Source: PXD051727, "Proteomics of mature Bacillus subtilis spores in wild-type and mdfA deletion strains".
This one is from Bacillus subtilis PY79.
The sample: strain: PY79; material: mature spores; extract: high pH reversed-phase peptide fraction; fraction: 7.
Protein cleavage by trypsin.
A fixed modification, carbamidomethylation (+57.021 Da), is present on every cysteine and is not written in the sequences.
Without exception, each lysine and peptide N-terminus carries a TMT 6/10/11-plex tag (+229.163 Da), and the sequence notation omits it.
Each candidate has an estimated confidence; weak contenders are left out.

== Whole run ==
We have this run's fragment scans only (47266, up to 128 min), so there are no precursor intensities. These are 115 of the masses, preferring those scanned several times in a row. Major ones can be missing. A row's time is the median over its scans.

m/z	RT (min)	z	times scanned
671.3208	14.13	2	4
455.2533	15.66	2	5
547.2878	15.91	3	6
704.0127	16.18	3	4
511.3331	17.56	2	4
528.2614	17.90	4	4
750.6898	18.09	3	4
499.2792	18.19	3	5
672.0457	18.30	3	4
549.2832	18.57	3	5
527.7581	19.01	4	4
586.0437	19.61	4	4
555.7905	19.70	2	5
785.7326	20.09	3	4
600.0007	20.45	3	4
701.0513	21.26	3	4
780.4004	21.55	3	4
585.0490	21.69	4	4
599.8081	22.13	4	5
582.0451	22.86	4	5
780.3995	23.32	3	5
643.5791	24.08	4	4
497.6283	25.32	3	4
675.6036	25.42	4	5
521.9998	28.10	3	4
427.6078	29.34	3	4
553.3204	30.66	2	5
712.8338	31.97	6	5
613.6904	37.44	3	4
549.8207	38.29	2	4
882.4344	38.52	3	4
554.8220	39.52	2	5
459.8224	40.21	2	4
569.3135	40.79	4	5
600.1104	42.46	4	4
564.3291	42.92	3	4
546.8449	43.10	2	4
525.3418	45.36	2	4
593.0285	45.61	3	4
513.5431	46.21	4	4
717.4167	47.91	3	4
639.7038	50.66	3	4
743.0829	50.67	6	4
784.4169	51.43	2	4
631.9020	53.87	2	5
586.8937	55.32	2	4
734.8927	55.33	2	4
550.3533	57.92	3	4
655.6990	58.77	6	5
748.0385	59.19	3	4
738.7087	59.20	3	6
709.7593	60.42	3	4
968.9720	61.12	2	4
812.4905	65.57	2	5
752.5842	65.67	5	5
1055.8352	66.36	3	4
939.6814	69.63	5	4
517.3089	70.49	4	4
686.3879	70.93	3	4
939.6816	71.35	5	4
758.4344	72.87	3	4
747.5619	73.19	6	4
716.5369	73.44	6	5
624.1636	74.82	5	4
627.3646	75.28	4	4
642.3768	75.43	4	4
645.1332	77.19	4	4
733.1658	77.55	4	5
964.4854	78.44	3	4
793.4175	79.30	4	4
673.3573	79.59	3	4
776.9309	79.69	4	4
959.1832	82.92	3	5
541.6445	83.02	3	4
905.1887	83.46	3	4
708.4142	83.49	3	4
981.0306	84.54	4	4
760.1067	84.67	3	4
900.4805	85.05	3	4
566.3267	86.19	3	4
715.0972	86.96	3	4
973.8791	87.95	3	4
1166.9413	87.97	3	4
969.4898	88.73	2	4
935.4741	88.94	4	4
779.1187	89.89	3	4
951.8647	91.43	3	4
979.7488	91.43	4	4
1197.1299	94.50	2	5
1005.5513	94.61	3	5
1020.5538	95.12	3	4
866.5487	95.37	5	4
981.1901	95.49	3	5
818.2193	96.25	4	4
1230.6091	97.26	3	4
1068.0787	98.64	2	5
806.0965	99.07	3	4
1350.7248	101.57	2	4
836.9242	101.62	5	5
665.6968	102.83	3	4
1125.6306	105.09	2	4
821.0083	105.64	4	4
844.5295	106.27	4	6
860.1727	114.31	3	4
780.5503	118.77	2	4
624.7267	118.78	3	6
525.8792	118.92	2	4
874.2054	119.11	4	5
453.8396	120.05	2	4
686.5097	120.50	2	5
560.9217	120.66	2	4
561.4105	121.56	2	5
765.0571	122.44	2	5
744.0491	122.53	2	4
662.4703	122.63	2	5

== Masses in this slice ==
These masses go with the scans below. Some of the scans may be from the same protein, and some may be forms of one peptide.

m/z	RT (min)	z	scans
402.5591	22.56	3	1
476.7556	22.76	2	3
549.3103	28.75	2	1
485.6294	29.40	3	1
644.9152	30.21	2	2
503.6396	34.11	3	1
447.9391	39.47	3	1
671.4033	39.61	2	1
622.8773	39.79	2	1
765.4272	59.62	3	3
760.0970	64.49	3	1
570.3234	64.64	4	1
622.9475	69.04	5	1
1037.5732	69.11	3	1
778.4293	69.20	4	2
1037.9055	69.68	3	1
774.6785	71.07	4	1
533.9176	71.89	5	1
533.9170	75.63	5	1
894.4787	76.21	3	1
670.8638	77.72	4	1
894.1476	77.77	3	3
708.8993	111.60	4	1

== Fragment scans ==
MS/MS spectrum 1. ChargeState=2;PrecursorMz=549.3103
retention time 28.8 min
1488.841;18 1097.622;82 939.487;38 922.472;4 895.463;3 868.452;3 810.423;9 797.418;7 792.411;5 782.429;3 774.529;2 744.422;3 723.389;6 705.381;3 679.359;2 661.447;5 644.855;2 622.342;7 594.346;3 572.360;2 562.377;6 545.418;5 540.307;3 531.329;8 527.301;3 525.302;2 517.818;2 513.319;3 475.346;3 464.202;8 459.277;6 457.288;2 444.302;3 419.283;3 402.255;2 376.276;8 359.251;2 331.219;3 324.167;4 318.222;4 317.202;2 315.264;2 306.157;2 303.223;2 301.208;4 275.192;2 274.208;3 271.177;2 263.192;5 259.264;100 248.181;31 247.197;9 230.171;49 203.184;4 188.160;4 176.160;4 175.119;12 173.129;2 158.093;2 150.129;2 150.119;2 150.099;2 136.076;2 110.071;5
Explained peaks:
136.076 → imm Y
158.093 → y1-NH3
175.119 → y1
230.171 → whole tag
271.177 → y2-NH3
301.208 → b1
402.255 → b2
459.277 → b3
540.307 → p-H2O++
594.346 → a4
622.342 → b4
705.381 → b5-H2O
723.389 → b5
782.429 → a6
792.411 → b6-H2O
797.418 → y7
810.423 → b6
1097.622 → p
Candidates, best first:
* ATGYTSIR (confidence 0.90)
Source protein: General stress protein 18 (yfkM, P80876)

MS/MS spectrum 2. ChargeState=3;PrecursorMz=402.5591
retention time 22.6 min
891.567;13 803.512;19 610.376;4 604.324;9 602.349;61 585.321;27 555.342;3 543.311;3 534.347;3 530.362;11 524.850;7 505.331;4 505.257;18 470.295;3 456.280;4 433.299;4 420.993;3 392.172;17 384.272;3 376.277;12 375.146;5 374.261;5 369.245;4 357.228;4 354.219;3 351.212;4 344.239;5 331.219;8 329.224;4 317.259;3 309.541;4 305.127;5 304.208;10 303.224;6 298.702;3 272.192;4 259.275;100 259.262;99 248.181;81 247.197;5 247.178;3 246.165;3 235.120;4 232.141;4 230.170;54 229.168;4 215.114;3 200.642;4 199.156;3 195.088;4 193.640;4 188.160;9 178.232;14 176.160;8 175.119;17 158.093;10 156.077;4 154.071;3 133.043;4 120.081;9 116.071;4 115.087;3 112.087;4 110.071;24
Explained peaks:
112.087 → imm R-NH3
133.043 → imm C(cam)
158.093 → y1-NH3
175.119 → y1
193.640 → b1++
215.114 → y2-NH3
230.170 → whole tag
232.141 → y2
351.212 → b4++
375.146 → y3-NH3
392.172 → y3
470.295 → b2-NH3
505.257 → y4
585.321 → b3-NH3
602.349 → b3
604.324 → y5
Candidates, best first:
* RTDVLCGR (confidence 0.99)
Source protein: Pantothenate synthetase (panC, P52998)

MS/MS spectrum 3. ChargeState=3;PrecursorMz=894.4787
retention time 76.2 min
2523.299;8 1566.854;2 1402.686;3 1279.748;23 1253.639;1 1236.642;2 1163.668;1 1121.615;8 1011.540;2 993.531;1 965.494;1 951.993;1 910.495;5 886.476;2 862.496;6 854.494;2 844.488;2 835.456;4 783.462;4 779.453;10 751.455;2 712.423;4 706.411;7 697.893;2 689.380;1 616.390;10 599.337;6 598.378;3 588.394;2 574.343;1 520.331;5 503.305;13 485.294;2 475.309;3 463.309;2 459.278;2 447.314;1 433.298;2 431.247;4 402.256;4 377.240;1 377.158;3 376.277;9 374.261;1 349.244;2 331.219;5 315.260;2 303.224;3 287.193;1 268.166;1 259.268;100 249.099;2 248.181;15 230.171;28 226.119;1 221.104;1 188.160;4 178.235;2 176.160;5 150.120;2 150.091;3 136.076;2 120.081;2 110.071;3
Explained peaks:
120.081 → imm F
136.076 → imm Y
230.171 → whole tag
303.224 → a1
331.219 → b1
374.261 → a2
376.277 → y1
402.256 → b2
463.309 → y2
475.309 → a3
485.294 → b3-H2O
503.305 → b3
520.331 → y3
574.343 → SKE internal
588.394 → a4
598.378 → b4-H2O
616.390 → b4
689.380 → y4-NH3
697.893 → y8++
706.411 → y4
751.455 → a5
779.453 → b5
835.456 → y5
886.476 → y11++
910.495 → b6
951.993 → y12++
993.531 → b7-H2O
1011.540 → b7
1279.748 → y7
1402.686 → b10
Candidates, best first:
* TATIYMTFEN[+0.9840]SKEWGSK (confidence 0.98)
Source protein: Spore coat protein GerQ (gerQ, P39620)

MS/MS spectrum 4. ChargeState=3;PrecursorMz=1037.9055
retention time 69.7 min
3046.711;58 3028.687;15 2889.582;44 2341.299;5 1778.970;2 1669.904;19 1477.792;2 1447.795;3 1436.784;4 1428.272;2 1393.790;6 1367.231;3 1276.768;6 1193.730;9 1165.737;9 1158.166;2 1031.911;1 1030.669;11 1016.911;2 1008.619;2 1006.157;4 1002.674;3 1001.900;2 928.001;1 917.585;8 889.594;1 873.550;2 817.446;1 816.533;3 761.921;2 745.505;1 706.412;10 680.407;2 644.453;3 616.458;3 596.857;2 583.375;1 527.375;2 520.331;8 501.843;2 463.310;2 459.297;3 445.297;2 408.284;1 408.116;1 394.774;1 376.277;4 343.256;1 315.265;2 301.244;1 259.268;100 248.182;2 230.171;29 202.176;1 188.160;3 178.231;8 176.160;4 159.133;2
Explained peaks:
230.171 → whole tag
376.277 → y1
445.297 → y2-H2O
459.297 → b5++
463.310 → y2
520.331 → y3
596.857 → y6++
616.458 → a2
644.453 → b2
706.412 → y4
745.505 → b3
761.921 → y9++
816.533 → b4
817.446 → y5-H2O
889.594 → a5
917.585 → b5
1002.674 → a6
1030.669 → b6
1165.737 → a7
1193.730 → b7
1276.768 → b8-CH4SO
1393.790 → y8
1669.904 → y10
2341.299 → b15-CH4SO
Candidates, best first:
* GKTATIYM[+15.9949]TFENSKEWGSK with an M+1 precursor (confidence 0.99)
Source protein: Spore coat protein GerQ (gerQ, P39620)

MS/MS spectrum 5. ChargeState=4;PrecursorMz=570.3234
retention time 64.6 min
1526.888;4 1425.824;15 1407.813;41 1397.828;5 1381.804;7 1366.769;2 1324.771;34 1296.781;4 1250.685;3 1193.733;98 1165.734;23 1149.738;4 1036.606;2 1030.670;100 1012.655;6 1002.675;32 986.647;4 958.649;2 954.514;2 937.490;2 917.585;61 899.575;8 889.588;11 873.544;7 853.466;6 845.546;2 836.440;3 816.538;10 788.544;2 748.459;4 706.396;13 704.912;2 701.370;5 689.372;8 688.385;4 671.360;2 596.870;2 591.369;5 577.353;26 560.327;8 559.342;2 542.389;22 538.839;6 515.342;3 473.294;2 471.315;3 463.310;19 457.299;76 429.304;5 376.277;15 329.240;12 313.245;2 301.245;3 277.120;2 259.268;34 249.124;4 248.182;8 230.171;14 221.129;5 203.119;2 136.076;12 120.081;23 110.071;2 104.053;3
Explained peaks:
104.053 → imm M
120.081 → imm F
136.076 → imm Y
221.129 → TF-CO internal
230.171 → whole tag
249.124 → TF internal
277.120 → FE internal
376.277 → y1
463.310 → y2
559.342 → y3-H2O
560.327 → y3-NH3
577.353 → y3
688.385 → y4-H2O
689.372 → y4-NH3
706.396 → y4
788.544 → a4
816.538 → b4
836.440 → y5-NH3
853.466 → y5
889.588 → a5
899.575 → b5-H2O
917.585 → b5
937.490 → y6-NH3
954.514 → y6
1002.675 → a6
1012.655 → b6-H2O
1030.670 → b6
1165.734 → a7
1193.733 → b7
1296.781 → a8
1324.771 → b8
1397.828 → a9
1407.813 → b9-H2O
1425.824 → b9
Candidates, best first:
* GKTATIYMTFENSK (confidence 0.99)
Source protein: Spore coat protein GerQ (gerQ, P39620)

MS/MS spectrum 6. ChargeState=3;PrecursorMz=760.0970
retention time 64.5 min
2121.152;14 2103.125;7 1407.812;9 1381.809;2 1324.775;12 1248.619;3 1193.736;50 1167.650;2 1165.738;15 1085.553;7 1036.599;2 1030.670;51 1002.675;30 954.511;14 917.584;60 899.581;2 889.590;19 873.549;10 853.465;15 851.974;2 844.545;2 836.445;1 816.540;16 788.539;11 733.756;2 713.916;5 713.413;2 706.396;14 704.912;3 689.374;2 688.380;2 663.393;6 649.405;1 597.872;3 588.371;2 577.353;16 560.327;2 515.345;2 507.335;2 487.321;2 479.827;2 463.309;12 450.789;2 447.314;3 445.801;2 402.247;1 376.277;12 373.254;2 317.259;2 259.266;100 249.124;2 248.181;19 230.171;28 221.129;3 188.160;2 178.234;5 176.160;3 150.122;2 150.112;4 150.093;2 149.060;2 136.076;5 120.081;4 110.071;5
Same neutral mass as scan 5, in a different charge state and at about the same time. Recurring here: that scan's b7, b8, y1, y2, y3, y4, y5 and y6.
Explained peaks:
120.081 → imm F
136.076 → imm Y
221.129 → TF-CO internal
230.171 → whole tag
249.124 → TF internal
373.254 → b3++
376.277 → y1
463.309 → y2
560.327 → y3-NH3
577.353 → y3
588.371 → b7-H2O++
688.380 → y4-H2O
689.374 → y4-NH3
706.396 → y4
713.413 → b9++
788.539 → a4
816.540 → b4
836.445 → y5-NH3
853.465 → y5
889.590 → a5
899.581 → b5-H2O
917.584 → b5
954.511 → y6
1002.675 → a6
1030.670 → b6
1085.553 → y7
1165.738 → a7
1193.736 → b7
1248.619 → y8
1324.775 → b8
1407.812 → b9-H2O
Candidates, best first:
* GKTATIYMTFENSK (confidence 0.99)
Source protein: Spore coat protein GerQ (gerQ, P39620)

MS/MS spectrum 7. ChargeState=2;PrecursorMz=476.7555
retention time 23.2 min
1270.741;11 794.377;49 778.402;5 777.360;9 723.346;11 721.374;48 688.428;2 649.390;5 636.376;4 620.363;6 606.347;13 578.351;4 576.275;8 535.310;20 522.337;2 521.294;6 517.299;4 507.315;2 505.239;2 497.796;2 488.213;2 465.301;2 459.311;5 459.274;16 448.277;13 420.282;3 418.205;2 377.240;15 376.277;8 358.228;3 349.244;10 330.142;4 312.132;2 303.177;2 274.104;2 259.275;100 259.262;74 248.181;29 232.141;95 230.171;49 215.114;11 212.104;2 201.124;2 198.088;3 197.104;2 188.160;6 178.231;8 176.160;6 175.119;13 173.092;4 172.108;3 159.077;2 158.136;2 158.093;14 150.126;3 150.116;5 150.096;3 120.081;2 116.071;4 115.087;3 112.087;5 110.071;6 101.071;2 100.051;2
Explained peaks:
112.087 → imm R-NH3
120.081 → imm F
158.093 → y1-NH3
175.119 → y1
215.114 → y2-NH3
230.171 → whole tag
232.141 → y2
274.104 → SAD internal
330.142 → y3-NH3
349.244 → a1
377.240 → b1
418.205 → y4
420.282 → a2
448.277 → b2
488.213 → y5-NH3
505.239 → y5
507.315 → a3
517.299 → b3-H2O
535.310 → b3
576.275 → y6
578.351 → a4
606.347 → b4
721.374 → b5
778.402 → b6
Candidates, best first:
* FASADGR (confidence 0.99)
Source protein: Large ribosomal subunit protein bL31 (rpmE, Q03223)

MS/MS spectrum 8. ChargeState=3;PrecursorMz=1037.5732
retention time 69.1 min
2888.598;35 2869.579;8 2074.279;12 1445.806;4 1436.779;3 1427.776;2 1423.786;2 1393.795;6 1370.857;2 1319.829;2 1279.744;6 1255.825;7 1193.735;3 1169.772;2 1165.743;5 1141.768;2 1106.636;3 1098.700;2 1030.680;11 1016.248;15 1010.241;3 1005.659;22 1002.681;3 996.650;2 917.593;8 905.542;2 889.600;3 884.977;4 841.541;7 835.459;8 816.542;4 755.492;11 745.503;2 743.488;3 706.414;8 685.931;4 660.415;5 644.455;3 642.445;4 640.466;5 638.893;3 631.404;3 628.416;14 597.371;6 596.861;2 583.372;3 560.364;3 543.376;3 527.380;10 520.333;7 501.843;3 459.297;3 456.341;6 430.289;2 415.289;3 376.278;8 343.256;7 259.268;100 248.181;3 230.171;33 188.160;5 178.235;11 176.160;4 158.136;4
Compared with scan 6, this peptide measures about 832.43 Da heavier. Shared peaks include scan 6's b4, b5, b6, b7 and y1.
Explained peaks:
230.171 → whole tag
376.278 → y1
459.297 → b5++
520.333 → y3
596.861 → y6++
597.371 → b7++
644.455 → b2
706.414 → y4
745.503 → b3
816.542 → b4
835.459 → y5
889.600 → a5
917.593 → b5
1002.681 → a6
1016.248 → p-CH4SO+++
1030.680 → b6
1165.743 → a7
1193.735 → b7
1279.744 → y7
1393.795 → y8
Candidates, best first:
* GKTATIYM[+15.9949]TFENSKEWGSK (confidence 0.99)
Source protein: Spore coat protein GerQ (gerQ, P39620)

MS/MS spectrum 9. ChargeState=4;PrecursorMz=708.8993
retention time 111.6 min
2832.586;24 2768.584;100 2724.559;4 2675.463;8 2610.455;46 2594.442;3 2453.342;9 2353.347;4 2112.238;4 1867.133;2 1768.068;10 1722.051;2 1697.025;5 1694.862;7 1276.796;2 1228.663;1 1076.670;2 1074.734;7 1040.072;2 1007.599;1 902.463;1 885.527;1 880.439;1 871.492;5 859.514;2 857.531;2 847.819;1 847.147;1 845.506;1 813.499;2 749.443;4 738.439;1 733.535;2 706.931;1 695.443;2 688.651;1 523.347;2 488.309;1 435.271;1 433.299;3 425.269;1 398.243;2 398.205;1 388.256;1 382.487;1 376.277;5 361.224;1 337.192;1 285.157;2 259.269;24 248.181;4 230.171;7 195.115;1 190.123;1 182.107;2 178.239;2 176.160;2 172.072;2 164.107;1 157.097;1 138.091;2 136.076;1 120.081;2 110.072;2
Explained peaks: no ion series assigned
Candidates, best first: none found

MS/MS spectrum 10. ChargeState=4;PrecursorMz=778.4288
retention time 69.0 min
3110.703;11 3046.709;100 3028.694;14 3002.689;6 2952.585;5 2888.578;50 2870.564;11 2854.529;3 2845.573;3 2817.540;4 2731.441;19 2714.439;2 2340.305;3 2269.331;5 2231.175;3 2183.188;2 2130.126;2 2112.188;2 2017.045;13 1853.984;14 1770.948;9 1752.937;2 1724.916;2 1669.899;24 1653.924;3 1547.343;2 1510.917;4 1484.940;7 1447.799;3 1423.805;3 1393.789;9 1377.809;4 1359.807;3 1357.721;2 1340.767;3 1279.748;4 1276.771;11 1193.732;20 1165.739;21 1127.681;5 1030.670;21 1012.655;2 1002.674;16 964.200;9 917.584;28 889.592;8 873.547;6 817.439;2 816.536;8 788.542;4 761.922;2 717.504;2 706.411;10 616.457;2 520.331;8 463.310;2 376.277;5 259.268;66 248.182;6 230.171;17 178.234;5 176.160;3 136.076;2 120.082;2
Same neutral mass as scan 8, at another charge and at about the same time. The peaks in common include scan 8's b5, b6, b7, y1, y3, y4, y7 and y8.
Explained peaks:
120.082 → imm F
136.076 → imm Y
230.171 → whole tag
376.277 → y1
463.310 → y2
520.331 → y3
616.457 → a2
706.411 → y4
717.504 → a3
761.922 → y9++
788.542 → a4
816.536 → b4
817.439 → y5-H2O
889.592 → a5
917.584 → b5
1002.674 → a6
1012.655 → b6-H2O
1030.670 → b6
1165.739 → a7
1193.732 → b7
1276.771 → b8-CH4SO
1279.748 → y7
1340.767 → b8
1393.789 → y8
1423.805 → b9-H2O
1653.924 → b11-CH4SO
1669.899 → y10
1752.937 → y11-H2O
1770.948 → y11
1853.984 → y12-CH4SO
2017.045 → y13-CH4SO
2130.126 → y14-CH4SO
2231.175 → y15-CH4SO
3110.703 → p
Candidates, best first:
* GKTATIYM[+15.9949]TFENSKEWGSK (confidence 0.99)
Source protein: Spore coat protein GerQ (gerQ, P39620)

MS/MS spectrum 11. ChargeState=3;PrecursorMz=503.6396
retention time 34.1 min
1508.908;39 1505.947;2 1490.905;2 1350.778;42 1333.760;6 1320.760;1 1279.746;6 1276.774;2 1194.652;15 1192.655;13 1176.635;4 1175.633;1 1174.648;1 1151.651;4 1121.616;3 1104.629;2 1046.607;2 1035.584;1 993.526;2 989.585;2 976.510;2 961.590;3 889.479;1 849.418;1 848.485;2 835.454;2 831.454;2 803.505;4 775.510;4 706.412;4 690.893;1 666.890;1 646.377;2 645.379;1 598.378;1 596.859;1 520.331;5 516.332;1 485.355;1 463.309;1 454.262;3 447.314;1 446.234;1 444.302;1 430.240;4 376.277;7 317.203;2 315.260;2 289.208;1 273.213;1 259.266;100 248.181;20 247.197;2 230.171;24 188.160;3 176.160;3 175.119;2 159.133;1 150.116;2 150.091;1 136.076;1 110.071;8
Against scan 3, this peptide measures about 1172.52 Da lighter. Shared peaks include that scan's y1, y2, y3, y4 and y5.
Explained peaks:
230.171 → whole tag
289.208 → a1
317.203 → b1
376.277 → y1
463.309 → y2
520.331 → y3
596.859 → y6++
706.412 → y4
775.510 → a3
803.505 → b3
835.454 → y5
961.590 → a4
989.585 → b4
1046.607 → b5
1508.908 → p
Candidates, best first:
* SKEWGSK (confidence 0.90)
Source protein: Spore coat protein GerQ (gerQ, P39620)

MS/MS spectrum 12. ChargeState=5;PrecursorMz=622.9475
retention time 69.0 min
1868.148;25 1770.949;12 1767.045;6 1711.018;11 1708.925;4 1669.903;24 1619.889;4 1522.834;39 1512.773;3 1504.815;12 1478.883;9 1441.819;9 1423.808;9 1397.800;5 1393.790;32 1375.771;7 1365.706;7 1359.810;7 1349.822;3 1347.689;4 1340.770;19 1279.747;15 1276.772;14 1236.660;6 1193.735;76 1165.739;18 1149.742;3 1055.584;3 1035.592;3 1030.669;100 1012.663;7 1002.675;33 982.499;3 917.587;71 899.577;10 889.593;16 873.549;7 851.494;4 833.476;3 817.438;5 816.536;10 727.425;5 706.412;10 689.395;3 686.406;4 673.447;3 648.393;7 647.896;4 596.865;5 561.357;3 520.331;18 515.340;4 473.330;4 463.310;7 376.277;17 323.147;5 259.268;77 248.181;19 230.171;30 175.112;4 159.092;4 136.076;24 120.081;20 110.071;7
The same neutral mass as scan 8, at another charge and at about the same time. Recurring here: that scan's b6, b7, y1, y3, y4, y6++, y7 and y8.
Explained peaks:
120.081 → imm F
136.076 → imm Y
159.092 → imm W
230.171 → whole tag
376.277 → y1
463.310 → y2
520.331 → y3
596.865 → y6++
706.412 → y4
816.536 → b4
817.438 → y5-H2O
889.593 → a5
899.577 → b5-H2O
917.587 → b5
1002.675 → a6
1012.663 → b6-H2O
1030.669 → b6
1165.739 → a7
1193.735 → b7
1276.772 → b8-CH4SO
1279.747 → y7
1340.770 → b8
1375.771 → y8-H2O
1393.790 → y8
1423.808 → b9-H2O
1441.819 → b9
1504.815 → y9-H2O
1522.834 → y9
1669.903 → y10
1770.949 → y11
Candidates, best first:
* GKTATIYM[+15.9949]TFENSKEWGSK (confidence 0.99)
Source protein: Spore coat protein GerQ (gerQ, P39620)

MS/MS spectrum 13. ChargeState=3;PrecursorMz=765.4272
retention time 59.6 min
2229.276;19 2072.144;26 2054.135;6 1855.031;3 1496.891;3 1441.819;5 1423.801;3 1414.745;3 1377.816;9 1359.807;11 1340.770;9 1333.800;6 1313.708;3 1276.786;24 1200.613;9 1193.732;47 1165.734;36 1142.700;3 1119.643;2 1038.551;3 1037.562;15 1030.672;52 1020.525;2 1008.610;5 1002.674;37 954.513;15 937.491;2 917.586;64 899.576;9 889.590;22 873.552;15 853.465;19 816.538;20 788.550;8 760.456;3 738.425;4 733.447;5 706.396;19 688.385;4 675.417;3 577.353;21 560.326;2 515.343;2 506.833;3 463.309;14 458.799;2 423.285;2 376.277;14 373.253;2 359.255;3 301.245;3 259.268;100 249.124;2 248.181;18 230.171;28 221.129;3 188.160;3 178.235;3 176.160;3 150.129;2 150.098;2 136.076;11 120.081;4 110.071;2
Against scan 6, this peptide measures about 15.99 Da heavier. Shared peaks include scan 6's b6, b7, y1, y2, y3, y4, y5 and y6. Shifted by that mass: that scan's b8 to 1340.770.
Explained peaks:
120.081 → imm F
136.076 → imm Y
221.129 → TF-CO internal
230.171 → whole tag
249.124 → TF internal
373.253 → b3++
376.277 → y1
463.309 → y2
506.833 → b6-H2O++
560.326 → y3-NH3
577.353 → y3
688.385 → y4-H2O
706.396 → y4
816.538 → b4
853.465 → y5
889.590 → a5
899.576 → b5-H2O
917.586 → b5
937.491 → y6-NH3
954.513 → y6
1002.674 → a6
1030.672 → b6
1165.734 → a7
1193.732 → b7
1200.613 → y8-CH4SO
1340.770 → b8
1377.816 → b9-CH4SO
1414.745 → y10-CH4SO
1423.801 → b9-H2O
1441.819 → b9
Candidates, best first:
* GKTATIYM[+15.9949]TFENSK (confidence 0.99)
Source protein: Spore coat protein GerQ (gerQ, P39620)

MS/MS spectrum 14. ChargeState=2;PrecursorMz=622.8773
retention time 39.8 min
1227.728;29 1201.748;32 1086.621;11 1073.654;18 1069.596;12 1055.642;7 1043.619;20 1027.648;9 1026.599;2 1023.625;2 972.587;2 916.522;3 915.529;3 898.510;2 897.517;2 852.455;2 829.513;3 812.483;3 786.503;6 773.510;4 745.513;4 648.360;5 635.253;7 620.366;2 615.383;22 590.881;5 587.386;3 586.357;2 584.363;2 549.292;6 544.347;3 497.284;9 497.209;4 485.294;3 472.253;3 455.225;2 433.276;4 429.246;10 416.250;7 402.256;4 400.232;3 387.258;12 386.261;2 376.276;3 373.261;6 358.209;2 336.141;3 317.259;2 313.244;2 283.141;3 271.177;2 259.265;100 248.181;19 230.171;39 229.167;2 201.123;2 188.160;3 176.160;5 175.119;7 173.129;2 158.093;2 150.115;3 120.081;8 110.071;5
Explained peaks: no ion series assigned
Candidates, best first: unassigned

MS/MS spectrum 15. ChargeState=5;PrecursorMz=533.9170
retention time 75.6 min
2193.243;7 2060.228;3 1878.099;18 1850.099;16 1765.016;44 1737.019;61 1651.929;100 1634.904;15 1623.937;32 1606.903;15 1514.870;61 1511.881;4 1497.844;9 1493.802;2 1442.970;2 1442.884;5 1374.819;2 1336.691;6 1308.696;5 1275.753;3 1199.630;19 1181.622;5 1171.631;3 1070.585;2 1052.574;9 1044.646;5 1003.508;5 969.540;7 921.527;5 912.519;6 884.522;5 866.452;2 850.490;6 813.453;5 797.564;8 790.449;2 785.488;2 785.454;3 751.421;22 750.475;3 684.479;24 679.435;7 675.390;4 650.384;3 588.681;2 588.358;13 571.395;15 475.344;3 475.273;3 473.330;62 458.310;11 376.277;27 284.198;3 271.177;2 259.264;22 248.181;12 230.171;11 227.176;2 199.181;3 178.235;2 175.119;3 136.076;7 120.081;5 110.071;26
Explained peaks:
110.071 → imm H
120.081 → imm F
199.181 → II-CO internal
227.176 → II internal
230.171 → whole tag
376.277 → y1
473.330 → y2
588.358 → y3
675.390 → y4
785.488 → b5-NH3
1044.646 → b7
1497.844 → b12-NH3
1514.870 → b12
1623.937 → a13
1634.904 → b13-NH3
1651.929 → b13
1737.019 → a14
1765.016 → b14
1850.099 → a15
1878.099 → b15
2193.243 → b18
Candidates, best first:
* IFRGVIEAAGRDHIIISDPK (confidence 0.99)
Source protein: Spore coat protein GerQ (gerQ, P39620)
Apparently also in the isolation window: SASIYVAFGVK, 3+, precursor 533.99. Ions: b3 475.273, y2 475.344, y4 679.435, y5 750.475, b5 751.421, b6 850.490, b7 921.527

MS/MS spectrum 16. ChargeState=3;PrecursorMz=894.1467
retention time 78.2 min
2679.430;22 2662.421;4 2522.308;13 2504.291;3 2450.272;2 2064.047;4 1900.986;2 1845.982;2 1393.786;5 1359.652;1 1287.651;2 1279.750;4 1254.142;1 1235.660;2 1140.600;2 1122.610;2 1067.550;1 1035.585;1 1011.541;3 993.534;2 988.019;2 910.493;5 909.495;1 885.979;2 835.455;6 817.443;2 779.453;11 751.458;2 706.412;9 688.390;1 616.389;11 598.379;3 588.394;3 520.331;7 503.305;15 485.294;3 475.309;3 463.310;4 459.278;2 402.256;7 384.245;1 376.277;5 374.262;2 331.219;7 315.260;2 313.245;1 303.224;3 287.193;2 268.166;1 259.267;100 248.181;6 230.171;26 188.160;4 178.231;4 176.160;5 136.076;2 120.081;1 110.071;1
Against scan 3, this peptide measures about 1.00 Da lighter. Recurring here: scan 3's b6, b7, y1, y2, y3, y4, y5 and y7. Shifted by that mass, divided by the ion's charge: scan 3's y11++ to 885.979.
Explained peaks:
120.081 → imm F
136.076 → imm Y
230.171 → whole tag
303.224 → a1
331.219 → b1
374.262 → a2
376.277 → y1
384.245 → b2-H2O
402.256 → b2
463.310 → y2
475.309 → a3
485.294 → b3-H2O
503.305 → b3
520.331 → y3
588.394 → a4
598.379 → b4-H2O
616.389 → b4
688.390 → ENSK internal
706.412 → y4
751.458 → a5
779.453 → b5
817.443 → y5-H2O
835.455 → y5
885.979 → y11++
910.493 → b6
988.019 → b13++
993.534 → b7-H2O
1011.541 → b7
1140.600 → b8-H2O
1279.750 → y7
1287.651 → b9
1393.786 → y8
1845.982 → b12
Candidates, best first:
* TATIYMTFENSKEWGSK (confidence 0.99)
Source protein: Spore coat protein GerQ (gerQ, P39620)

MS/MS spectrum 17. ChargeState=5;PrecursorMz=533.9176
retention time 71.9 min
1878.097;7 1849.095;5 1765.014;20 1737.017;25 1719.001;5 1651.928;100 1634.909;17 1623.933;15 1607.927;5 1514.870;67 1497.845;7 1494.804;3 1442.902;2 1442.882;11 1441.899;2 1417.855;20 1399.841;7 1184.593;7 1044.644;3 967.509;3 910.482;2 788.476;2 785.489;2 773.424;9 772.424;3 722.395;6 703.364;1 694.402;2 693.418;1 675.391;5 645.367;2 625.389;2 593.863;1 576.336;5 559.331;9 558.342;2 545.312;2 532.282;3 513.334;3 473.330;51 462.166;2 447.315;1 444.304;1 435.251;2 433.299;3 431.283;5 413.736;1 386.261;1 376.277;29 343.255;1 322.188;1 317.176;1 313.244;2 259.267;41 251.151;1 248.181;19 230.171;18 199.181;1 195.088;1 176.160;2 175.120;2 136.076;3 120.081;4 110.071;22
Same precursor as scan 15, but 4 min earlier. Shared peaks include scan 15's b7, b12, b13, b14, b15, y1, y2 and y4.
Explained peaks:
110.071 → imm H
120.081 → imm F
230.171 → whole tag
251.151 → HI internal
343.255 → b1
376.277 → y1
473.330 → y2
558.342 → b8++
593.863 → b9++
675.391 → y4
785.489 → b5-NH3
788.476 → y5
1044.644 → b7
1399.841 → b11
1497.845 → b12-NH3
1514.870 → b12
1623.933 → a13
1634.909 → b13-NH3
1651.928 → b13
1737.017 → a14
1765.014 → b14
1878.097 → b15
Candidates, best first:
* IFRGVIEAAGRDHIIISDPK (confidence 0.99)
Source protein: Spore coat protein GerQ (gerQ, P39620)

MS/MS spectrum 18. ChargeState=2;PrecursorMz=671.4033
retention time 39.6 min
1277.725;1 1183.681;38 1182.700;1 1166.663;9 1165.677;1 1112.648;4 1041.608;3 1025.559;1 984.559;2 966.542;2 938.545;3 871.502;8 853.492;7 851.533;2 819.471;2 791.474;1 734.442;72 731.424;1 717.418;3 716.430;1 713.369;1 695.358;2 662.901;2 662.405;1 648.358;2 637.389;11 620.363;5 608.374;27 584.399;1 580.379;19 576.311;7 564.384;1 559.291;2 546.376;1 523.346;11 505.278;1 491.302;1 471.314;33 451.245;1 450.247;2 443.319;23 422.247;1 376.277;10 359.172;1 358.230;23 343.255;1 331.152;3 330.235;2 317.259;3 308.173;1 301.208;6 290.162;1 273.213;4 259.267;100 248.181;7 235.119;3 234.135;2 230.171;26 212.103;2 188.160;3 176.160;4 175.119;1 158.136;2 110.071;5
Explained peaks:
110.071 → imm H
212.103 → PN internal
230.171 → whole tag
235.119 → HP internal
273.213 → a1
301.208 → b1
308.173 → GIH internal
330.235 → a2
358.230 → b2
359.172 → PNF internal
376.277 → y1
443.319 → a3
471.314 → b3
523.346 → y2
580.379 → a4
608.374 → b4
620.363 → y3-NH3
637.389 → y3
662.405 → p-H2O++
662.901 → p-NH3++
716.430 → y4-H2O
717.418 → y4-NH3
734.442 → y4
791.474 → a6
819.471 → b6
871.502 → y5
938.545 → a7
966.542 → b7
1041.608 → y7
Candidates, best first:
* AGIHPNFK (confidence 0.99)
Source protein: Large ribosomal subunit protein bL31 (rpmE, Q03223)

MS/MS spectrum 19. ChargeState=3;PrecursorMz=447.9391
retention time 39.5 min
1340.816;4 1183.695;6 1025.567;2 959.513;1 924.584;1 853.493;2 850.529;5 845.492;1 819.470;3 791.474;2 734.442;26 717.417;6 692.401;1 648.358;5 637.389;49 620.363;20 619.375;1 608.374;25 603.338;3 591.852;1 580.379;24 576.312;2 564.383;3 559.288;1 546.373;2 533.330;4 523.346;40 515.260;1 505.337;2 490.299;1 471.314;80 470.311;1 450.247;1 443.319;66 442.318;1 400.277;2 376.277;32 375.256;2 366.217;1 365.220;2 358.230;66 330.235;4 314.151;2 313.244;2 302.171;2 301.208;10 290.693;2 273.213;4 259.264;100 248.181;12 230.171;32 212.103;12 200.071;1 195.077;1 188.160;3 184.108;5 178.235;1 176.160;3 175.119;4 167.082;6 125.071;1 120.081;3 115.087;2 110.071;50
Same neutral mass as scan 18, at another charge and at about the same time. Shared peaks include scan 18's b2, b3, b4, b6, y1, y2, y3 and y4.
Explained peaks:
110.071 → imm H
120.081 → imm F
184.108 → PN-CO internal
212.103 → PN internal
230.171 → whole tag
273.213 → a1
301.208 → b1
330.235 → a2
358.230 → b2
376.277 → y1
443.319 → a3
471.314 → b3
505.337 → y2-H2O
523.346 → y2
580.379 → a4
608.374 → b4
619.375 → y3-H2O
620.363 → y3-NH3
637.389 → y3
717.417 → y4-NH3
734.442 → y4
791.474 → a6
819.470 → b6
Candidates, best first:
* AGIHPNFK (confidence 0.99)
Source protein: Large ribosomal subunit protein bL31 (rpmE, Q03223)

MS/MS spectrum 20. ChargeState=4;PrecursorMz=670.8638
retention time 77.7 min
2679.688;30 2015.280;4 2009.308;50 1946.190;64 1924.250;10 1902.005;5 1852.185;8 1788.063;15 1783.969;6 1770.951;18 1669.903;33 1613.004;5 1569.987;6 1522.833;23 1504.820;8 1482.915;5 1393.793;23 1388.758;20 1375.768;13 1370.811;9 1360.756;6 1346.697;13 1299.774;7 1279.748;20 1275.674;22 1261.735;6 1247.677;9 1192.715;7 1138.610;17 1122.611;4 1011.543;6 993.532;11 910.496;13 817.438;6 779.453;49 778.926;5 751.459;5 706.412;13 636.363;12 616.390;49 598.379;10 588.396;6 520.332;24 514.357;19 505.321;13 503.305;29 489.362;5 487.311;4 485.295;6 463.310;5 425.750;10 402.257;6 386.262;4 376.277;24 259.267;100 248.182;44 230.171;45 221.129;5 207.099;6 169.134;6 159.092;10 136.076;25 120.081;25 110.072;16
Same neutral mass as scan 16, at another charge and at about the same time. The peaks in common include that scan's b6, b7, y1, y2, y3, y4, y7 and y8.
Explained peaks:
120.081 → imm F
136.076 → imm Y
159.092 → imm W
230.171 → whole tag
376.277 → y1
402.257 → b2
463.310 → y2
485.295 → b3-H2O
487.311 → KE internal
503.305 → b3
520.332 → y3
588.396 → a4
598.379 → b4-H2O
616.390 → b4
706.412 → y4
751.459 → a5
779.453 → b5
817.438 → y5-H2O
910.496 → b6
993.532 → b7-H2O
1011.543 → b7
1192.715 → y6
1261.735 → y7-H2O
1279.748 → y7
1375.768 → y8-H2O
1393.793 → y8
1504.820 → y9-H2O
1522.833 → y9
1669.903 → y10
1770.951 → y11
1902.005 → y12
Candidates, best first:
* TATIYMTFENSKEWGSK (confidence 0.99)
Source protein: Spore coat protein GerQ (gerQ, P39620)

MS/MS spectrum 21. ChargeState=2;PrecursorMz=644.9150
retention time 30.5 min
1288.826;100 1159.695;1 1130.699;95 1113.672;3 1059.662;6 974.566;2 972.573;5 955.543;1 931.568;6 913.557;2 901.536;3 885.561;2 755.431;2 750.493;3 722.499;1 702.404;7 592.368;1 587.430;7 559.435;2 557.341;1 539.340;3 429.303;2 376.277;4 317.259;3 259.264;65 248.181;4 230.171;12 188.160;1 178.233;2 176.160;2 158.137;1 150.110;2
Explained peaks: no ion series assigned
Candidates, best first: none found

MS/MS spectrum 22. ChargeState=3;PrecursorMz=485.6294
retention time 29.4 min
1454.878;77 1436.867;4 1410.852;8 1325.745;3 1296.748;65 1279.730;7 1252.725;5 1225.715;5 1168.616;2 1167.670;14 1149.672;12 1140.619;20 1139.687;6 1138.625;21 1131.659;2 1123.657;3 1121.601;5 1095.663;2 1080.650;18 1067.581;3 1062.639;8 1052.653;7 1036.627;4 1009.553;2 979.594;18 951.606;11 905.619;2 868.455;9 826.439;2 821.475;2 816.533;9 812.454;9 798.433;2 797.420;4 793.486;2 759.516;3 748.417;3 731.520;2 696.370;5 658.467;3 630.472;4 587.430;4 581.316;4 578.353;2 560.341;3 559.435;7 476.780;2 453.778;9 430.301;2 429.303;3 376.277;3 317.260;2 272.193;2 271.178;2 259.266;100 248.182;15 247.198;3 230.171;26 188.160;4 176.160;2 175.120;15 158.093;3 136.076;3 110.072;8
Relative to scan 1, the neutral mass is about 357.26 Da heavier. Recurring here: that scan's y1 and y7. Shifted by that mass: that scan's b1 to 658.467 (b2 here), b2 to 759.516 (b3 here), b3 to 816.533 (b4 here), b4 to 979.594 (b5 here), b5 to 1080.650 (b6 here).
Explained peaks:
136.076 → imm Y
158.093 → y1-NH3
175.120 → y1
230.171 → whole tag
271.178 → y2-NH3
559.435 → a1
587.430 → b1
630.472 → a2
658.467 → b2
696.370 → y6
731.520 → a3
759.516 → b3
797.420 → y7
816.533 → b4
868.455 → y8
951.606 → a5
979.594 → b5
1052.653 → a6
1062.639 → b6-H2O
1080.650 → b6
1149.672 → b7-H2O
1454.878 → p
Candidates, best first:
* KATGYTSIR (confidence 0.99)
Source protein: General stress protein 18 (yfkM, P80876)

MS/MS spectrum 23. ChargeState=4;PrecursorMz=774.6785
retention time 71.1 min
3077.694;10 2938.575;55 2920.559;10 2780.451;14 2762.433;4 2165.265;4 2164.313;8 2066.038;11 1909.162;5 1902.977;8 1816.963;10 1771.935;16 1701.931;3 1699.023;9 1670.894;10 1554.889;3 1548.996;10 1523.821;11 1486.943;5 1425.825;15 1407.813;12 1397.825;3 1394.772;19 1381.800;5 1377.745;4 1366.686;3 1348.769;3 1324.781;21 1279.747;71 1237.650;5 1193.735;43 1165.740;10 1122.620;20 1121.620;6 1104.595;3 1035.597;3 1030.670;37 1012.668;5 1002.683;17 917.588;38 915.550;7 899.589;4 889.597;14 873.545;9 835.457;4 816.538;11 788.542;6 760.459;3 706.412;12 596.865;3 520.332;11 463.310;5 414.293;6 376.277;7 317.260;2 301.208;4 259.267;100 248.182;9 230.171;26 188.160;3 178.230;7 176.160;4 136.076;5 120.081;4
Against scan 3, the neutral mass is about 414.27 Da heavier. Shared peaks include scan 3's y1, y2, y3, y4, y5 and y7. Shifted by that mass: scan 3's b2 to 816.538 (b4 here), b3 to 917.588 (b5 here), b4 to 1030.670 (b6 here), b5 to 1193.735 (b7 here), b6 to 1324.781 (b8 here).
Explained peaks:
120.081 → imm F
136.076 → imm Y
230.171 → whole tag
376.277 → y1
463.310 → y2
520.332 → y3
596.865 → y6++
706.412 → y4
788.542 → a4
816.538 → b4
835.457 → y5
889.597 → a5
917.588 → b5
1012.668 → b6-H2O
1030.670 → b6
1122.620 → b14-NH3++
1165.740 → a7
1193.735 → b7
1279.747 → y7
1324.781 → b8
1377.745 → y8-NH3
1394.772 → y8
1397.825 → a9
1407.813 → b9-H2O
1425.825 → b9
1523.821 → y9
1554.889 → b10-H2O
1670.894 → y10
1701.931 → b11
1771.935 → y11
1816.963 → b12
1902.977 → y12
2066.038 → y13
Candidates, best first:
* GKTATIYMTFEN[+0.9840]SKEWGSK (confidence 0.98)
Source protein: Spore coat protein GerQ (gerQ, P39620)

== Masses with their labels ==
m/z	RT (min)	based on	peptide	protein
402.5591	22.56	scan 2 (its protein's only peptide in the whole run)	RTDVLCGR	panC (rests on one peptide)
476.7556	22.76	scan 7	FASADGR	rpmE
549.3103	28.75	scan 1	ATGYTSIR	yfkM
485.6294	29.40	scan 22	KATGYTSIR	yfkM
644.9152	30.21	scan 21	unassigned	-
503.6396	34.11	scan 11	SKEWGSK	gerQ
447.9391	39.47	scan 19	AGIHPNFK	rpmE
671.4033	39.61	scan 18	AGIHPNFK	rpmE
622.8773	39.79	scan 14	unassigned	-
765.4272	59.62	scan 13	GKTATIYM[+15.9949]TFENSK	gerQ
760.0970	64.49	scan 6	GKTATIYMTFENSK	gerQ
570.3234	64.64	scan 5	GKTATIYMTFENSK	gerQ
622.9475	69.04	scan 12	GKTATIYM[+15.9949]TFENSKEWGSK	gerQ
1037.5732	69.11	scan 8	GKTATIYM[+15.9949]TFENSKEWGSK	gerQ
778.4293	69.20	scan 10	GKTATIYM[+15.9949]TFENSKEWGSK	gerQ
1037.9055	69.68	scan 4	GKTATIYM[+15.9949]TFENSKEWGSK with an M+1 precursor	gerQ
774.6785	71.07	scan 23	GKTATIYMTFEN[+0.9840]SKEWGSK	gerQ
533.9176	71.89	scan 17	IFRGVIEAAGRDHIIISDPK	gerQ
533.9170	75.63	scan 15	IFRGVIEAAGRDHIIISDPK	gerQ
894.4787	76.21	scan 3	TATIYMTFEN[+0.9840]SKEWGSK	gerQ
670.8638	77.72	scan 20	TATIYMTFENSKEWGSK	gerQ
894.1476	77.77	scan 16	TATIYMTFENSKEWGSK	gerQ
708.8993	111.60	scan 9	unassigned	-

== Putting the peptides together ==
- Scans 1 and 22: 2 peptides of General stress protein 18 (yfkM, P80876). These scans cover residues 120-128 of its 172 residues.
- Scans 3, 4, 5, 6, 8, 10, 11, 12, 13, 15, 16, 17, 20 and 23: 5 peptides of Spore coat protein GerQ (gerQ, P39620). These scans cover residues 108-146 of its 181 residues.
- Scans 7, 18 and 19: 2 peptides of Large ribosomal subunit protein bL31 (rpmE, Q03223). These scans cover residues 3-10 and 49-55 of its 66 residues.